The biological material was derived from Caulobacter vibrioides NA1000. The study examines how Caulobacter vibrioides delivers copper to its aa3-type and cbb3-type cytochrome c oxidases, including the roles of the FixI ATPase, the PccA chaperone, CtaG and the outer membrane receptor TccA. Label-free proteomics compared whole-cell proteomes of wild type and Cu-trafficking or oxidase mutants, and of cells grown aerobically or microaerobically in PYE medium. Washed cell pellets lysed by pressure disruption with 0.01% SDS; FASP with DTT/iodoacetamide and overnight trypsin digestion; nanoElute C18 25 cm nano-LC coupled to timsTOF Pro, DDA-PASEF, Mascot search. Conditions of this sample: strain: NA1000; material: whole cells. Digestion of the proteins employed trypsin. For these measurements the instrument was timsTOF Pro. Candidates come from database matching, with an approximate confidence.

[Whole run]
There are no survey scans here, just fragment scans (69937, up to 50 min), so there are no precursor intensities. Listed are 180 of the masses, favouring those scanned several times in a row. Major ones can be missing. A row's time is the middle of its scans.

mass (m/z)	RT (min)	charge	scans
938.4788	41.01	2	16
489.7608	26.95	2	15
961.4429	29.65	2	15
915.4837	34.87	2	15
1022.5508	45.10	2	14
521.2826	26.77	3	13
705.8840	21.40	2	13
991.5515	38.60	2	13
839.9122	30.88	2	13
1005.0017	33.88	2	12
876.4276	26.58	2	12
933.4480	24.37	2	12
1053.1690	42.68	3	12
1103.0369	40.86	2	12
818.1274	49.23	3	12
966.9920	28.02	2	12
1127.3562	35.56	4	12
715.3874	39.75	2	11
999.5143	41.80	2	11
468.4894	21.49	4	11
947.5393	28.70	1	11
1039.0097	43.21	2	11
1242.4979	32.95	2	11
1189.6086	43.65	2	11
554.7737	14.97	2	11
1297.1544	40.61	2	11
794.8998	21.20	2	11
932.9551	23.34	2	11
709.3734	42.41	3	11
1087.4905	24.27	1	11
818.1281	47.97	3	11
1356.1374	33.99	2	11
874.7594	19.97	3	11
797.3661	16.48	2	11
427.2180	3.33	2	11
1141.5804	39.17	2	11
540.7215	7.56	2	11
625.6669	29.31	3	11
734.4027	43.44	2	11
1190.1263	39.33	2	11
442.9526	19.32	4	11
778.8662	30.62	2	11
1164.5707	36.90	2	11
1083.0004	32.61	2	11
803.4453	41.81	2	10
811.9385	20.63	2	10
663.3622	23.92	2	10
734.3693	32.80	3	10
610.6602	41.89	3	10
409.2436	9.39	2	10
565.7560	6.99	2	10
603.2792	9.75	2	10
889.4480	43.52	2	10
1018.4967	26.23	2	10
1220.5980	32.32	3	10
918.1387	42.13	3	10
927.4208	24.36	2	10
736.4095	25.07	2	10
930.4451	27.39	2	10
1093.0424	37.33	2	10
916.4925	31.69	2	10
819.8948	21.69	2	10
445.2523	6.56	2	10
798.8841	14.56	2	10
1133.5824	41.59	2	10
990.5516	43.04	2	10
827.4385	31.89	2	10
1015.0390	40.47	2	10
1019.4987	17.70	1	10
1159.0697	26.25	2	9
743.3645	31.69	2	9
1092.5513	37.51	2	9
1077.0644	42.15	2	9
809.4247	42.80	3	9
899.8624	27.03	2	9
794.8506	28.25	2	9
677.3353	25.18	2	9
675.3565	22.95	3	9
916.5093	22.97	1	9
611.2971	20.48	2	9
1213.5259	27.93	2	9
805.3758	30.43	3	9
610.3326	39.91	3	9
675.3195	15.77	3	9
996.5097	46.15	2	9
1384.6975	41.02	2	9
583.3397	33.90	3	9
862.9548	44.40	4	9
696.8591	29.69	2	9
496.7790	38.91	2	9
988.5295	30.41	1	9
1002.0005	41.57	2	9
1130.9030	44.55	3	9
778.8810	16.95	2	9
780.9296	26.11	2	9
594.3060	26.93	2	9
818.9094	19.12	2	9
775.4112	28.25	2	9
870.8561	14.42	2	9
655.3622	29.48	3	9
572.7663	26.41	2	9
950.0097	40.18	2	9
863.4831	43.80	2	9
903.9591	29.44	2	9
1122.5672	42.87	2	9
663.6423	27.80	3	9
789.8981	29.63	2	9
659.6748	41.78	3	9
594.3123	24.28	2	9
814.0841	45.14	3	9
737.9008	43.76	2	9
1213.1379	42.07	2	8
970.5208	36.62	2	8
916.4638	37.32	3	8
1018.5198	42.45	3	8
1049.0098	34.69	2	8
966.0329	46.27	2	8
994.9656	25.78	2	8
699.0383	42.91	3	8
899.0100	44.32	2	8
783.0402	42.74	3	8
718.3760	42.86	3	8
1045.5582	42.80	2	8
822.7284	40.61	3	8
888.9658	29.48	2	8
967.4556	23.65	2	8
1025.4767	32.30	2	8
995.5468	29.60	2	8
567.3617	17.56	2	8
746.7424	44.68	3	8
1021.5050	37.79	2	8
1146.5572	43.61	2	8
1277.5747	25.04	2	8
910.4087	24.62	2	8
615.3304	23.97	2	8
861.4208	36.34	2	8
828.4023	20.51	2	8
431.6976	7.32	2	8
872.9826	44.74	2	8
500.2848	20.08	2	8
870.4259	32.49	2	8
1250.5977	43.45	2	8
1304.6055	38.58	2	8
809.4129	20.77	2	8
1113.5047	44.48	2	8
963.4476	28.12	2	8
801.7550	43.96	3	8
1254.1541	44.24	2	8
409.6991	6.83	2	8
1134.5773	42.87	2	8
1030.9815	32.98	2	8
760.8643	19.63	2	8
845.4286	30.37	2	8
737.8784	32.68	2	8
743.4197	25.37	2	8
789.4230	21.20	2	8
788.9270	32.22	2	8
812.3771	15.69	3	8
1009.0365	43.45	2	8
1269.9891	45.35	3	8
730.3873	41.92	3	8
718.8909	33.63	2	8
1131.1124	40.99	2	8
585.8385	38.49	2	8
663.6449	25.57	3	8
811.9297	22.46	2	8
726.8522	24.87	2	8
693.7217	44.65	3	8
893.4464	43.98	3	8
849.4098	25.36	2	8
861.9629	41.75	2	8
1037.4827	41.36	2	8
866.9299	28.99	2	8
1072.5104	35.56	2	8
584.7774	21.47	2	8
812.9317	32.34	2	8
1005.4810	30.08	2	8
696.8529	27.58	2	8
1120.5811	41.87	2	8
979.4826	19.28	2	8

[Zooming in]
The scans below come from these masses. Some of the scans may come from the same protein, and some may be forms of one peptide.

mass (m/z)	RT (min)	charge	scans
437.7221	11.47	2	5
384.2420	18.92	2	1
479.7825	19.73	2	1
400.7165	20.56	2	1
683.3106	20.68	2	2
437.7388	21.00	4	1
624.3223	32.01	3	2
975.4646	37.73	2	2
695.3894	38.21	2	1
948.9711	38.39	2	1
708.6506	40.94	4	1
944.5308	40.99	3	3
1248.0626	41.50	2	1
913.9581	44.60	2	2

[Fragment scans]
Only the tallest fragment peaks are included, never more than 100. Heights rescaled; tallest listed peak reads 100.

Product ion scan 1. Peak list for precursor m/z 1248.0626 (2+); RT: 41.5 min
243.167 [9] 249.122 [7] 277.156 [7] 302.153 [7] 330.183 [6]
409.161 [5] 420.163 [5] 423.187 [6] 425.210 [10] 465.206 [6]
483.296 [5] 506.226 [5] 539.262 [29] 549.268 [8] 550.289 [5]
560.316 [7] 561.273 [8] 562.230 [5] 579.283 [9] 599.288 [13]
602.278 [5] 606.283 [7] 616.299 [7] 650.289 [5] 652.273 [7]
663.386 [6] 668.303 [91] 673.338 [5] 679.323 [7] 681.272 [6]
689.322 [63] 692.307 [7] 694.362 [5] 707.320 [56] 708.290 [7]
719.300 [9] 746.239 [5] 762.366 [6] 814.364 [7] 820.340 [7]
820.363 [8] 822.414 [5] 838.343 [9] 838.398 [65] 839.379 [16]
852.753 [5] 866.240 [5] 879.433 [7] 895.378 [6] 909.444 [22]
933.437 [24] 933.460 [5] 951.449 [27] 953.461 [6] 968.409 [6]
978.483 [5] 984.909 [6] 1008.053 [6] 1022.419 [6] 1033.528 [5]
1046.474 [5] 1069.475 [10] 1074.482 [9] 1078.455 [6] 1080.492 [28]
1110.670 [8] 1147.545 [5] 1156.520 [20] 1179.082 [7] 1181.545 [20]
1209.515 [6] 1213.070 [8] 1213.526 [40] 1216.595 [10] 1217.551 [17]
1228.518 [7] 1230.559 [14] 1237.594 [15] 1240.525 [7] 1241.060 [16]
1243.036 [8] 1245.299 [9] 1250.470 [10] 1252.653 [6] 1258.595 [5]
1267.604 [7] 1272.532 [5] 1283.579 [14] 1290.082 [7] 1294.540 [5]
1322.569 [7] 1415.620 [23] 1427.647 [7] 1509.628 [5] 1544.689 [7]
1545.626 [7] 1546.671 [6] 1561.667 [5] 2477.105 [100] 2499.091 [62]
Interpreted peaks: 425.210 (y3 +YSR), 539.262 (y4 +N), 668.303 (y5 +E), 838.398 (y7 +GI), 909.444 (y8 +A), 1069.475 (y9 +C[Carbamidomethyl]), 1156.520 (y10 +S), 1213.526 (y11 +G), 1415.620 (y13 +TT), 1544.689 (y14 +E), 465.206 (b4), 707.320 (b6 +LE), 951.449 (b8 +MI), 1080.492 (b9 +E), 1181.545 (b10 +T), 650.289 (y5-H2O), 689.322 (b6-H2O), 820.363 (b7-H2O), 933.437 (b8-H2O), 249.122 (internal TF)
ID: TTFDLEMIETTGSC[Carbamidomethyl]AGIENYSR
Match confidence: 99%
From: UvrABC system protein B (uvrB, A0A0H3CCA9)

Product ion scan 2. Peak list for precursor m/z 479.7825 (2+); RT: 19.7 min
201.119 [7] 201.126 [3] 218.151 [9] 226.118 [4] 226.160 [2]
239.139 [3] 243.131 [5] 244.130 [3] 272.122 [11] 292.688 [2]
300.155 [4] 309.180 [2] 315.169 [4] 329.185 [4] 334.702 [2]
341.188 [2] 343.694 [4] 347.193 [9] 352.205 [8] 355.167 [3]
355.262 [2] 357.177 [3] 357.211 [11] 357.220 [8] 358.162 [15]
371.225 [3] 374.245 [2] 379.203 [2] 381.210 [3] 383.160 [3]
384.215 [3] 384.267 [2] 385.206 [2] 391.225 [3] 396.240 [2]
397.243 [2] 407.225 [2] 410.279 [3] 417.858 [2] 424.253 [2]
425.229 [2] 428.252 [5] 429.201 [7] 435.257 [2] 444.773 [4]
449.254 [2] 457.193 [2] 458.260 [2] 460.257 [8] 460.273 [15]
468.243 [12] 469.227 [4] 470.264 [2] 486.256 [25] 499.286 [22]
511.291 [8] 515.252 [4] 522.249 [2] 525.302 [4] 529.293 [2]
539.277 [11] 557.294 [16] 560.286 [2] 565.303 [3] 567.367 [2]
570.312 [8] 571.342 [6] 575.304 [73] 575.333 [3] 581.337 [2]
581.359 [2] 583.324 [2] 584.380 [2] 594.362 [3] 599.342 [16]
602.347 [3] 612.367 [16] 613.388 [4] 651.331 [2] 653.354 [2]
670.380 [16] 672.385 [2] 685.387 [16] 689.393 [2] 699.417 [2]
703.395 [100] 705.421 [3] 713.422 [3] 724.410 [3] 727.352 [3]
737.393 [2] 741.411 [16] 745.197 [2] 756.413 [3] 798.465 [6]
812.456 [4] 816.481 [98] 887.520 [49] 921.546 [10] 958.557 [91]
Interpreted peaks: 218.151 (y2 +AK), 347.193 (y3 +E), 460.273 (y4 +L), 575.304 (y5 +D), 703.395 (y6 +K), 352.205 (y6++), 816.481 (y7 +L), 887.520 (y8 +A), 384.267 (b4), 499.286 (b5 +D), 612.367 (b6 +L), 741.411 (b7 +E), 812.456 (b8 +A), 201.126 (y2-NH3), 329.185 (y3-H2O), 557.294 (y5-H2O), 685.387 (y6-H2O), 343.694 (y6-NH3++), 798.465 (y7-H2O), 435.257 (y8-H2O++), 594.362 (b6-H2O), 584.380 (a6), 713.422 (a7), 958.557 (prec), 244.130 (internal KD), 357.211 (internal LKD), 358.162 (internal DLE), 428.252 (internal ALKD), 429.201 (internal DLEA), 486.256 (internal KDLE)
ID: AALKDLEAK
Match confidence: 99%
From: UvrABC system protein B (uvrB, A0A0H3CCA9)

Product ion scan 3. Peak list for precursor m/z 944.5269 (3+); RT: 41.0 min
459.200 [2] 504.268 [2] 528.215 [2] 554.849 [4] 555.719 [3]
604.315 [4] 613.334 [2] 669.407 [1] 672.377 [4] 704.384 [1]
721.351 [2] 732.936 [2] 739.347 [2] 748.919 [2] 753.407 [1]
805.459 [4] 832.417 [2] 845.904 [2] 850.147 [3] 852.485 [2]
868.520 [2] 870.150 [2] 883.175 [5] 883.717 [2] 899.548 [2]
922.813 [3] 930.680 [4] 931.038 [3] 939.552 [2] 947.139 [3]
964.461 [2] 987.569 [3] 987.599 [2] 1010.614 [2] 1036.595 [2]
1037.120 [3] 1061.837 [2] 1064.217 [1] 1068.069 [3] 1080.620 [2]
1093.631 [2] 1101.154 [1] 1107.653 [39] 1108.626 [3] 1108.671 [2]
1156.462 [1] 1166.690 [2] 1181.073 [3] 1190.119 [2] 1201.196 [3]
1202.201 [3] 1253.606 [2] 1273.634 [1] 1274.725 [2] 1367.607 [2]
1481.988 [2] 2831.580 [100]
Interpreted peaks: 1010.614 (y9), 1107.653 (y10 +P), 852.485 (y16++), 1036.595 (y19++ +VIR), 613.334 (b12++), 748.919 (b15++ +TGL), 805.459 (b16++ +I), 2831.580 (prec)
ID: AGGVFAEQVIRPTGLIDPPVEVRPVSK
Match confidence: 90%
From: UvrABC system protein B (uvrB, A0A0H3CCA9)

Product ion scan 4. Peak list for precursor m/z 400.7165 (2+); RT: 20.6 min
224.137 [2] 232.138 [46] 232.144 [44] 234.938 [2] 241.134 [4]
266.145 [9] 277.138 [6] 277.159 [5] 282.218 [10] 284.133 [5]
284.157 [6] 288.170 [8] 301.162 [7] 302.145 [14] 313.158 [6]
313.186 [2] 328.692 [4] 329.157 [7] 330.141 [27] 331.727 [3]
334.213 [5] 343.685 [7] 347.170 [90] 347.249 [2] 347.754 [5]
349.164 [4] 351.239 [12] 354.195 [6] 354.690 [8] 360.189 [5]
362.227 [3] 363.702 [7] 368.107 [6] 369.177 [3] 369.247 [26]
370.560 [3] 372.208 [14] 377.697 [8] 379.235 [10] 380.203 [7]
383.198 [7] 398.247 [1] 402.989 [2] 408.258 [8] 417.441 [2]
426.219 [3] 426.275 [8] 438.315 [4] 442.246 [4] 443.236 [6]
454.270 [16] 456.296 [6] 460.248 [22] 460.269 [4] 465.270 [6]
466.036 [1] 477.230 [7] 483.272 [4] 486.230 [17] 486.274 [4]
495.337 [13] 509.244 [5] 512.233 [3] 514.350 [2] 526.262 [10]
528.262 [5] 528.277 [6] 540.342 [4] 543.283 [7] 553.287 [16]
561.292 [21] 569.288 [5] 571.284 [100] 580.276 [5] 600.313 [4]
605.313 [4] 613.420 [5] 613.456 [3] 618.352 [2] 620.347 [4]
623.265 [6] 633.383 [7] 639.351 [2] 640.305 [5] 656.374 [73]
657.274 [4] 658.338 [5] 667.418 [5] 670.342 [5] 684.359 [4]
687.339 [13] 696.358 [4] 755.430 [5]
Interpreted peaks: 232.138 (y2 +GR), 347.170 (y3 +D), 460.248 (y4 +I), 266.145 (y5++ +A), 454.270 (b5), 569.288 (b6 +D), 329.157 (y3-H2O), 330.141 (y3-NH3), 442.246 (y4-H2O)
ID: APTAIDGR
Match confidence: 85%
Not ruled out: something unlisted (confidence 15%)
From: Translation initiation factor IF-2 (CCNA_02719, A0A0H3CBA9)

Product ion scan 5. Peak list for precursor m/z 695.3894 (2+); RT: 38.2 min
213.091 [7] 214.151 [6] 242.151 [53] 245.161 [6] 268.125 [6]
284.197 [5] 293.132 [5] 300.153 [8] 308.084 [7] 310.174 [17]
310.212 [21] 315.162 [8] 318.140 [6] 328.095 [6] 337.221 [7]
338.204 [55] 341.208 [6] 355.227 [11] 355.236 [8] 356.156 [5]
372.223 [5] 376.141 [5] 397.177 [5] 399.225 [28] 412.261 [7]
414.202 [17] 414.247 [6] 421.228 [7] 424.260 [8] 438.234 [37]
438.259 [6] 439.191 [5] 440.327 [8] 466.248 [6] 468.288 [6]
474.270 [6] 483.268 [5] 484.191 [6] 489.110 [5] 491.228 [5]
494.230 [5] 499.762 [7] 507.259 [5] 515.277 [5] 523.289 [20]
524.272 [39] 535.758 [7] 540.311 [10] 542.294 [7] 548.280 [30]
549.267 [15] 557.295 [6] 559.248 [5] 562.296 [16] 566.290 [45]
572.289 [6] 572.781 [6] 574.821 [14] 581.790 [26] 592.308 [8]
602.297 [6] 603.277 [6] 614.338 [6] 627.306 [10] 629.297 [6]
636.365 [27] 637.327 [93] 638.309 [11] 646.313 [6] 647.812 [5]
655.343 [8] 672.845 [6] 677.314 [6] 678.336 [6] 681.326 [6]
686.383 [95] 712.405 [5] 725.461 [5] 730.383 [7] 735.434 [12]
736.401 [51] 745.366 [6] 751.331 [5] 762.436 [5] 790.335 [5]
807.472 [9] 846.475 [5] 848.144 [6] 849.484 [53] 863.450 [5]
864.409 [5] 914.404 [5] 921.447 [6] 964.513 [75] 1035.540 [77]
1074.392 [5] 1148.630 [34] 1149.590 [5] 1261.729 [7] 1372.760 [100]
Interpreted peaks: 310.174 (y2 +YK), 438.234 (y3 +Q), 566.290 (y4 +Q), 637.327 (y5 +A), 736.401 (y6 +V), 849.484 (y7 +L), 964.513 (y8 +D), 1035.540 (y9 +A), 1148.630 (y10 +I), 574.821 (y10++), 1261.729 (y11 +L), 242.151 (b2 +QL), 355.236 (b3 +I), 548.280 (y4-H2O), 549.267 (y4-NH3), 337.221 (b3-H2O), 338.204 (b3-NH3), 523.289 (b5-H2O), 524.272 (b5-NH3), 636.365 (b6-H2O), 735.434 (b7-H2O), 807.472 (b8-NH3), 214.151 (a2), 686.383 (prec-H2O++), 284.197 (internal LVA), 300.153 (internal IAD), 399.225 (internal ADLV), 491.228 (internal AQQY)
ID: QLIADLVAQQYK
Match confidence: 99%
From: UvrABC system protein B (uvrB, A0A0H3CCA9)

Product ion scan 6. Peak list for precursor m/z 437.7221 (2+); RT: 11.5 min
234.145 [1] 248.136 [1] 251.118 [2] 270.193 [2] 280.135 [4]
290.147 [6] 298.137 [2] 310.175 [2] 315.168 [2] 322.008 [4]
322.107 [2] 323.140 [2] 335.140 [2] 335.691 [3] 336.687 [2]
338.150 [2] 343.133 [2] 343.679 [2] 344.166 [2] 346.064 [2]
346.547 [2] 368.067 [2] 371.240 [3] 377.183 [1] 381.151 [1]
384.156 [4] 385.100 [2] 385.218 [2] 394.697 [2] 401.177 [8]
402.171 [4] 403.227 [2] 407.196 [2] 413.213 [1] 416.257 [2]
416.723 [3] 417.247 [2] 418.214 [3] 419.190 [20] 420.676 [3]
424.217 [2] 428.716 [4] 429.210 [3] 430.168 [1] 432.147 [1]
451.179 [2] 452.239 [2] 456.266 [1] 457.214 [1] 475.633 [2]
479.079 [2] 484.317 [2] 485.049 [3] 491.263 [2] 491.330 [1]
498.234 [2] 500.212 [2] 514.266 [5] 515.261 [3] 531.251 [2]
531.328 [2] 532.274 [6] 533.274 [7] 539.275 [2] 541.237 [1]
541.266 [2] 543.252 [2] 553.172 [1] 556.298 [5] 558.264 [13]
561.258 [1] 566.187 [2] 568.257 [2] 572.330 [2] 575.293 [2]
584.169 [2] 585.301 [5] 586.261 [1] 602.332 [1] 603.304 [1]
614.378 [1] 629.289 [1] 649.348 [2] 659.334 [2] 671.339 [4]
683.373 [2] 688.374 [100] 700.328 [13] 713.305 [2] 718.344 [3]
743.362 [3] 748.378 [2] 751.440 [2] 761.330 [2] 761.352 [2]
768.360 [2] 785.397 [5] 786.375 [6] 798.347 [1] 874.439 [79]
Interpreted peaks: 290.147 (y2 +DR), 419.190 (y3 +E), 718.344 (y6 +LDA), 270.193 (b2 +RL), 385.218 (b3 +D), 585.301 (b5 +AE), 700.328 (b6 +D), 401.177 (y3-H2O), 428.716 (prec-H2O++), 429.210 (prec-NH3++), 874.439 (prec)
ID: RLDAEDR
Match confidence: 60%
Not ruled out: something unlisted (confidence 40%)
From: FecR family protein (CA606_06245, A0A290MIZ7), if the peptide is right

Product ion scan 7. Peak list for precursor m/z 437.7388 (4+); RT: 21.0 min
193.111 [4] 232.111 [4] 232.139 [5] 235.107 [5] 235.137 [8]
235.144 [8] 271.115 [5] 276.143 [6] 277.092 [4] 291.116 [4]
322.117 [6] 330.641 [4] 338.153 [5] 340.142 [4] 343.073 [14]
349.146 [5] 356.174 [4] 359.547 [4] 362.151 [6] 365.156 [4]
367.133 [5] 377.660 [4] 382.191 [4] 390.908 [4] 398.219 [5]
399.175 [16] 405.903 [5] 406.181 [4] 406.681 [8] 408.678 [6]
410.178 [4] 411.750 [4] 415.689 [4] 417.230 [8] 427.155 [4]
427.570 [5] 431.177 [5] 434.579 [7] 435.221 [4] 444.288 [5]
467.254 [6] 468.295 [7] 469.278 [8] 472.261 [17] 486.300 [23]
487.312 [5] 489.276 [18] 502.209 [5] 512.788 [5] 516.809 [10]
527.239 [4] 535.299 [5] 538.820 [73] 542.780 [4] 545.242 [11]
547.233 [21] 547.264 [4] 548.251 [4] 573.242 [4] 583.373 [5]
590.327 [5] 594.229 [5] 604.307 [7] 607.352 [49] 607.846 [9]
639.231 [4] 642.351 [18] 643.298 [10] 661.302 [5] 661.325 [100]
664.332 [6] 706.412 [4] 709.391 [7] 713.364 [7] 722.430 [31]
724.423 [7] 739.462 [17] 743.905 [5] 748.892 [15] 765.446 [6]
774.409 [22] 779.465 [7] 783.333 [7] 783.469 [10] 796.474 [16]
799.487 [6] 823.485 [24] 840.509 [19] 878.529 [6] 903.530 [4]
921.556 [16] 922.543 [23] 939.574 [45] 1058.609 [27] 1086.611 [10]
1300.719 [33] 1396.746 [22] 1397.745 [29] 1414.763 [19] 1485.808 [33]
Interpreted peaks: 486.300 (y4), 739.462 (y6 +PR), 840.509 (y7 +T), 939.574 (y8 +V), 538.820 (y9++ +H), 359.547 (y9+++), 607.352 (y10++ +H), 1300.719 (y11 +S), 1414.763 (y12 +N), 472.261 (y12+++), 1485.808 (y13 +A), 468.295 (y4-H2O), 469.278 (y4-NH3), 722.430 (y6-NH3), 823.485 (y7-NH3), 411.750 (y7-H2O++), 921.556 (y8-H2O), 922.543 (y8-NH3), 1058.609 (y9-H2O), 642.351 (y11-NH3++), 1396.746 (y12-H2O), 1397.745 (y12-NH3), 235.144 (a2), 235.107 (internal YA), 410.178 (internal ANSH)
ID: VYANSHHVTPRPTLR
Match confidence: 99%
From: UvrABC system protein B (uvrB, A0A0H3CCA9)

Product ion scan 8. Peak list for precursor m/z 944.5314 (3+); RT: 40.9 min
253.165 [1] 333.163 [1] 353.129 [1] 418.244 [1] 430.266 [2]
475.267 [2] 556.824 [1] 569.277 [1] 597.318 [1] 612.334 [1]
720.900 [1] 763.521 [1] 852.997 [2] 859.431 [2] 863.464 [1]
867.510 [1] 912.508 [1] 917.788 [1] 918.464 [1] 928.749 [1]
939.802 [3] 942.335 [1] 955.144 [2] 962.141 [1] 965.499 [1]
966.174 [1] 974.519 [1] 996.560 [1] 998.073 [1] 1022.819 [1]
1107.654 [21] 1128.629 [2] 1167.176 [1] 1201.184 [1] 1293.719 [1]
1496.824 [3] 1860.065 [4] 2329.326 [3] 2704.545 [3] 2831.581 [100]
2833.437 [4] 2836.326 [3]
Interpreted peaks: 430.266 (y4), 1107.654 (y10), 1860.065 (y17), 2329.326 (y21), 859.431 (b9), 1496.824 (b15), 2831.581 (prec)
ID: AGGVFAEQVIRPTGLIDPPVEVRPVSK
Match confidence: 90%
From: UvrABC system protein B (uvrB, A0A0H3CCA9)

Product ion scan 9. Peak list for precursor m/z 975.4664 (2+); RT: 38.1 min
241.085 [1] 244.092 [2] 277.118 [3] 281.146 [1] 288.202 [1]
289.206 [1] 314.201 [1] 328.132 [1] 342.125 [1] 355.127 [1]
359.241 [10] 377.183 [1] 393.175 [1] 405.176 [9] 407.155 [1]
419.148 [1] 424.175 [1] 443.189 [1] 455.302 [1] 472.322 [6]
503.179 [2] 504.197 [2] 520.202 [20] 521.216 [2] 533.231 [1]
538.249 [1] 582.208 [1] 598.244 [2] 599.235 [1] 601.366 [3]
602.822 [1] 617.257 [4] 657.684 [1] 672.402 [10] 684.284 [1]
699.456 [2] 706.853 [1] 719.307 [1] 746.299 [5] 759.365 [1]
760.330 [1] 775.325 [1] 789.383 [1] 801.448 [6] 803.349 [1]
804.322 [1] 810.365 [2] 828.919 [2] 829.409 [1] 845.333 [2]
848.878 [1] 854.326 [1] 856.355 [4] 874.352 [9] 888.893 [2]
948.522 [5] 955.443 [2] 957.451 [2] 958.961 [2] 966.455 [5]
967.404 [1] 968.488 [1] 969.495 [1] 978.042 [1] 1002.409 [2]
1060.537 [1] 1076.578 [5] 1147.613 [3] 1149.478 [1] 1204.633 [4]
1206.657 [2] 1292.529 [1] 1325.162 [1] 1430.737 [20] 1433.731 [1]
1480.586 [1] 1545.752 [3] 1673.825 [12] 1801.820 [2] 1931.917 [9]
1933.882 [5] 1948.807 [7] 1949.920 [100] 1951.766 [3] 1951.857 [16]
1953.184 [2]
Interpreted peaks: 288.202 (y2 +IR), 359.241 (y3 +A), 472.322 (y4 +I), 601.366 (y5 +E), 672.402 (y6 +A), 801.448 (y7 +E), 948.522 (y8 +F), 1076.578 (y9 +Q), 1147.613 (y10 +A), 1204.633 (y11 +G), 602.822 (y11++), 1430.737 (y13 +PE), 1545.752 (y14 +D), 1673.825 (y15 +Q), 277.118 (b2 +FE), 405.176 (b3 +Q), 520.202 (b4 +D), 617.257 (b5 +P), 746.299 (b6 +E), 874.352 (b8 +GA), 1002.409 (b9 +Q), 1149.478 (b10 +F), 455.302 (y4-NH3), 706.853 (y13-H2O++), 503.179 (b4-NH3), 856.355 (b8-H2O), 377.183 (a3), 966.455 (prec-H2O++), 1949.920 (prec), 244.092 (internal QD)
ID: FEQDPEGAQFEAEIAIR
Match confidence: 99%
From: Tellurium resistance protein terB (CCNA_03795, A0A0H3CCK0)

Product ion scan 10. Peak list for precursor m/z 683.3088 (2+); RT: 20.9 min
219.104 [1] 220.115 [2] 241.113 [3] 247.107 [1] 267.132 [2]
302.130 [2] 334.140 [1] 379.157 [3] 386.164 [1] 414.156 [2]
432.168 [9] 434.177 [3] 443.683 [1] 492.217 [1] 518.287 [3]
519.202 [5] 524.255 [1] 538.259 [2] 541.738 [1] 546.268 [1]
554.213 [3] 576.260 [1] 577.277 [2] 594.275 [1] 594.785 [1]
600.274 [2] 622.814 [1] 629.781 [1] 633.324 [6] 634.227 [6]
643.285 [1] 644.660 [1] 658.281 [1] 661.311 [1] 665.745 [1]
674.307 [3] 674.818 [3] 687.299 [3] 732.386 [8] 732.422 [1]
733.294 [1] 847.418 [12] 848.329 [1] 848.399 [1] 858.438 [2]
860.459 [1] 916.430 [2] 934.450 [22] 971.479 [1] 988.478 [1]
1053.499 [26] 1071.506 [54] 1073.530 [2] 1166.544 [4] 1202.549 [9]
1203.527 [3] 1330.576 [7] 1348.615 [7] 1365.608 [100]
Interpreted peaks: 518.287 (y4), 633.324 (y5 +D), 732.386 (y6 +V), 847.418 (y7 +D), 934.450 (y8 +S), 1071.506 (y9 +H), 1202.549 (y10 +M), 432.168 (b3 +YMH), 519.202 (b4 +S), 634.227 (b5 +D), 733.294 (b6 +V), 848.329 (b7 +D), 916.430 (y8-H2O), 1053.499 (y9-H2O), 414.156 (b3-H2O), 674.307 (prec-H2O++), 1365.608 (prec)
ID: YMHSDVDTIER
Match confidence: 99%
From: UvrABC system protein B (uvrB, A0A0H3CCA9)

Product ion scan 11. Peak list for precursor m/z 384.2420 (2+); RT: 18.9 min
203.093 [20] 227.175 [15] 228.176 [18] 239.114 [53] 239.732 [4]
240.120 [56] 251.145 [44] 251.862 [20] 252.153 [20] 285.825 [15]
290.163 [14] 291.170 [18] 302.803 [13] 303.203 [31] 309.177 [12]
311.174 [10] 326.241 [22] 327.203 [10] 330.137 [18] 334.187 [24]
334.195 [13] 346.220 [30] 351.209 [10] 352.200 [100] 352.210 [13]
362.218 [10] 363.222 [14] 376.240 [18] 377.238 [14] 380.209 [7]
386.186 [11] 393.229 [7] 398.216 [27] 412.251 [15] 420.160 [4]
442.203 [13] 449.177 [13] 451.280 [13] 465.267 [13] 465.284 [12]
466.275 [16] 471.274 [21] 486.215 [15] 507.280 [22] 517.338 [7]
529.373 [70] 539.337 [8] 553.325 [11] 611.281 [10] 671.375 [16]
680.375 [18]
Interpreted peaks: 303.203 (y3 +VGK), 529.373 (y5 +LL), 239.114 (b2 +TH), 352.200 (b3 +L), 465.284 (b4 +L), 334.187 (b3-H2O)
ID: THLLVGK
Match confidence: 75%
Not ruled out: something unlisted (confidence 25%)
From: NAD-dependent formate dehydrogenase alpha subunit (CCNA_01301, A0A0H3C930), if the peptide is right

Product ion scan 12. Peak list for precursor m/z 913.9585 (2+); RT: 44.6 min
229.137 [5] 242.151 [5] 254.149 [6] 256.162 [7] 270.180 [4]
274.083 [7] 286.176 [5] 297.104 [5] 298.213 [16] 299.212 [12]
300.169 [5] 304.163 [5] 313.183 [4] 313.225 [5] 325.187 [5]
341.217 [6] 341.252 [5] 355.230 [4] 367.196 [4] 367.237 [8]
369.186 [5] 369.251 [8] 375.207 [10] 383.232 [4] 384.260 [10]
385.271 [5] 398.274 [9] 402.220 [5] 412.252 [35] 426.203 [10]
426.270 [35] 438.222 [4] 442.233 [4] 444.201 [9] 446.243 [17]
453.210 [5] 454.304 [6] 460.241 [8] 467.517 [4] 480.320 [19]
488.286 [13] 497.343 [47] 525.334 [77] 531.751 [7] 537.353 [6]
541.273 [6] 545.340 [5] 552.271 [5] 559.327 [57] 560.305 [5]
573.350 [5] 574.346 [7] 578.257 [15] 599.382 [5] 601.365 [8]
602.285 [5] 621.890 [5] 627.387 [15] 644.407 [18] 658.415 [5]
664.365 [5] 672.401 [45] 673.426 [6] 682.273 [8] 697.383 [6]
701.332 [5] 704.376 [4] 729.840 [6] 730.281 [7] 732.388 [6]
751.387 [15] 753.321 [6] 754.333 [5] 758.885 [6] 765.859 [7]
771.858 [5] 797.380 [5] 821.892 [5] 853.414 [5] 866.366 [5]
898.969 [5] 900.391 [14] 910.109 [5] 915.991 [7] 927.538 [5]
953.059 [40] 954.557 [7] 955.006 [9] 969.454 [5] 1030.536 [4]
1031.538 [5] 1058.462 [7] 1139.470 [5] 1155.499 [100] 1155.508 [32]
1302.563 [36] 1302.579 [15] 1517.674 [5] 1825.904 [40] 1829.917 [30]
Interpreted peaks: 682.273 (y5), 753.321 (y6 +A), 900.391 (y7 +F), 1058.462 (y9 +SA), 1155.508 (y10 +P), 578.257 (y10++), 1302.579 (y11 +F), 701.332 (y12++ +V), 729.840 (y13++ +G), 821.892 (y15++ +IA), 298.213 (b3 +ALI), 369.251 (b4 +A), 426.270 (b5 +G), 525.334 (b6 +V), 672.401 (b7 +F), 927.538 (b10 +PSA), 398.274 (a5), 497.343 (a6), 242.151 (internal IAG), 341.217 (internal IAGV), 375.207 (internal AGVF)
ID: ALIAGVFPSAFADYNDR
Match confidence: 99%
From: NAD-dependent formate dehydrogenase alpha subunit (CCNA_01301, A0A0H3C930)

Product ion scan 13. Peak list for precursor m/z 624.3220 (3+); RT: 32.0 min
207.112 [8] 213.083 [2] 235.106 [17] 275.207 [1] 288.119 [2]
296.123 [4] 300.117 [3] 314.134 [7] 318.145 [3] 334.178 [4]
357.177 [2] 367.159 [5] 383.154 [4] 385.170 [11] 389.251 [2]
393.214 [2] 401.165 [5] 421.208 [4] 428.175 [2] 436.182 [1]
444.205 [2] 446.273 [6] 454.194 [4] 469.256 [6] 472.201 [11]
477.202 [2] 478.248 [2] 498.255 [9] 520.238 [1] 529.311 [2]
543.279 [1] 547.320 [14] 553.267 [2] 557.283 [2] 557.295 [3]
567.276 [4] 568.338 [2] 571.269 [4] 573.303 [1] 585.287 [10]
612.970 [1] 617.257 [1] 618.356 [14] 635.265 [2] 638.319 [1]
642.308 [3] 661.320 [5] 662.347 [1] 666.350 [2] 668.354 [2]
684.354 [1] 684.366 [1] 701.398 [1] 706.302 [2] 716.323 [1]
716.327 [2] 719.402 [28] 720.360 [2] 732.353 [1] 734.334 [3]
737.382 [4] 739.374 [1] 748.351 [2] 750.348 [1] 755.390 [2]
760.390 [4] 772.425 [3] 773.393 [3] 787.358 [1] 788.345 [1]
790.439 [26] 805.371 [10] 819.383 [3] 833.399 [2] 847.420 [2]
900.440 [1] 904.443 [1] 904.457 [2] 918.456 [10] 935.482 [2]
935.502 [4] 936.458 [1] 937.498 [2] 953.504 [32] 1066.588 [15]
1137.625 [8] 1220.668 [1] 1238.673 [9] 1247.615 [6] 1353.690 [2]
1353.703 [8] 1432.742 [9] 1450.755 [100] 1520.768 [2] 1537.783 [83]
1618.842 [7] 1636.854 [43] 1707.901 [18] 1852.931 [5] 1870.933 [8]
Interpreted peaks: none made
ID: unknown

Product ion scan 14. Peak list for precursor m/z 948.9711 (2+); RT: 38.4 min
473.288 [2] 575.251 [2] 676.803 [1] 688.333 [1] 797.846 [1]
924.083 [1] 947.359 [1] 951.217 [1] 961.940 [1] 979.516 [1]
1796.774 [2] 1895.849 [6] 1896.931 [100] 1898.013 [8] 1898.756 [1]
Interpreted peaks: 473.288 (y4), 979.516 (y8), 575.251 (b5), 688.333 (b6 +L), 1896.931 (prec)
ID: KMAEDLTEYLTEQGIR
Match confidence: 90%
From: UvrABC system protein B (uvrB, A0A0H3CCA9)

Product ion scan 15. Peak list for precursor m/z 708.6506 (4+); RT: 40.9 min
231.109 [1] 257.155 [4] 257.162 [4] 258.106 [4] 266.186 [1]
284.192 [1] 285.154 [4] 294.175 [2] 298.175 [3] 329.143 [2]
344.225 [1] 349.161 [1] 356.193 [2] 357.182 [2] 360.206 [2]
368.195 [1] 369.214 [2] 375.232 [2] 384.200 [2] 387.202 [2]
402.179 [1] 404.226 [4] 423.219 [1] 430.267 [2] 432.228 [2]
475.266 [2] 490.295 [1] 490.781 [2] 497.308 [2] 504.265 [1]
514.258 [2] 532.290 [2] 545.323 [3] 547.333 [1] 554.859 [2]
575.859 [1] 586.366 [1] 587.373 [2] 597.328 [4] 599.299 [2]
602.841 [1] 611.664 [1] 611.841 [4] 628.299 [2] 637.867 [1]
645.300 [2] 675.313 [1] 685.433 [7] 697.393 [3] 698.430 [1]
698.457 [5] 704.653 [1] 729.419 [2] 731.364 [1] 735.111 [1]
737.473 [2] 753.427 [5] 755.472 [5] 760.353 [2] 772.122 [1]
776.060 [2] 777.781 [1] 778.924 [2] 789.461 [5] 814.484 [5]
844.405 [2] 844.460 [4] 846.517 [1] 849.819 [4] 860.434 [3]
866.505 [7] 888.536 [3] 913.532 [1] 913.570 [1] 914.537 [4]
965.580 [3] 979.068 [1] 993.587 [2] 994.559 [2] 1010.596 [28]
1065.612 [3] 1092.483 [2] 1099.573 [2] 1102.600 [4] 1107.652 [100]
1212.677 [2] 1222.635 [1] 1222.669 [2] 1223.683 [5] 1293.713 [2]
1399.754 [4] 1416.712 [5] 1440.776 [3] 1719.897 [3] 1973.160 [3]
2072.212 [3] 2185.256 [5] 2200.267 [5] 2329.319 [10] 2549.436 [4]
Same neutral mass as scan 8, at another charge and at about the same time. Shared peaks include scan 8's y4, y10 and y21.
Interpreted peaks: 430.267 (y4), 586.366 (y5 +R), 685.433 (y6 +V), 814.484 (y7 +E), 913.532 (y8 +V), 1010.596 (y9 +P), 1107.652 (y10 +P), 1222.669 (y11 +D), 611.841 (y11++), 753.427 (y14++ +GLI), 1973.160 (y18), 2072.212 (y19 +V), 2200.267 (y20 +Q), 2329.319 (y21 +E), 849.819 (y23+++ +FA), 285.154 (b4), 432.228 (b5 +F), 760.353 (b8 +AEQ), 993.587 (y9-NH3), 545.323 (y10-H2O++), 602.841 (y11-H2O++), 257.162 (a4), 404.226 (a5), 258.106 (internal EQ), 329.143 (internal AEQ), 369.214 (internal PTGL), 423.219 (internal IDPP)
ID: AGGVFAEQVIRPTGLIDPPVEVRPVSK
Match confidence: 99%
From: UvrABC system protein B (uvrB, A0A0H3CCA9)

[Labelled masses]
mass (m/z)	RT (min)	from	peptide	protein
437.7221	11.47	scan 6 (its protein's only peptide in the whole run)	RLDAEDR (uncertain)	FecR family protein (A0A290MIZ7), if the peptide is right (rests on one peptide)
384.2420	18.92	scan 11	THLLVGK (uncertain)	NAD-dependent formate dehydrogenase alpha subunit (A0A0H3C930), if the peptide is right
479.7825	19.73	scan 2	AALKDLEAK	uvrB
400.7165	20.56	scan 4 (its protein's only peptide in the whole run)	APTAIDGR	Translation initiation factor IF-2 (A0A0H3CBA9) (rests on one peptide)
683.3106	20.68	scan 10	YMHSDVDTIER	uvrB
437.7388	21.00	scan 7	VYANSHHVTPRPTLR	uvrB
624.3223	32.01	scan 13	unknown	-
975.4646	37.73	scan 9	FEQDPEGAQFEAEIAIR	Tellurium resistance protein terB (A0A0H3CCK0)
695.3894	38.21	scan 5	QLIADLVAQQYK	uvrB
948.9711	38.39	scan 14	KMAEDLTEYLTEQGIR	uvrB
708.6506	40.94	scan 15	AGGVFAEQVIRPTGLIDPPVEVRPVSK	uvrB
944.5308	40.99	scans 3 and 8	AGGVFAEQVIRPTGLIDPPVEVRPVSK	uvrB
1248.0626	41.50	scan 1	TTFDLEMIETTGSC[Carbamidomethyl]AGIENYSR	uvrB
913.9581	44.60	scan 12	ALIAGVFPSAFADYNDR	NAD-dependent formate dehydrogenase alpha subunit (A0A0H3C930)

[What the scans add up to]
- Scans 1, 2, 3, 5, 7, 8, 10, 14 and 15: 7 peptides of UvrABC system protein B (uvrB, A0A0H3CCA9). These scans cover residues 213-224, 285-299, 332-353, 446-472, 503-518, 521-531 and 674-682 of its 749 residues.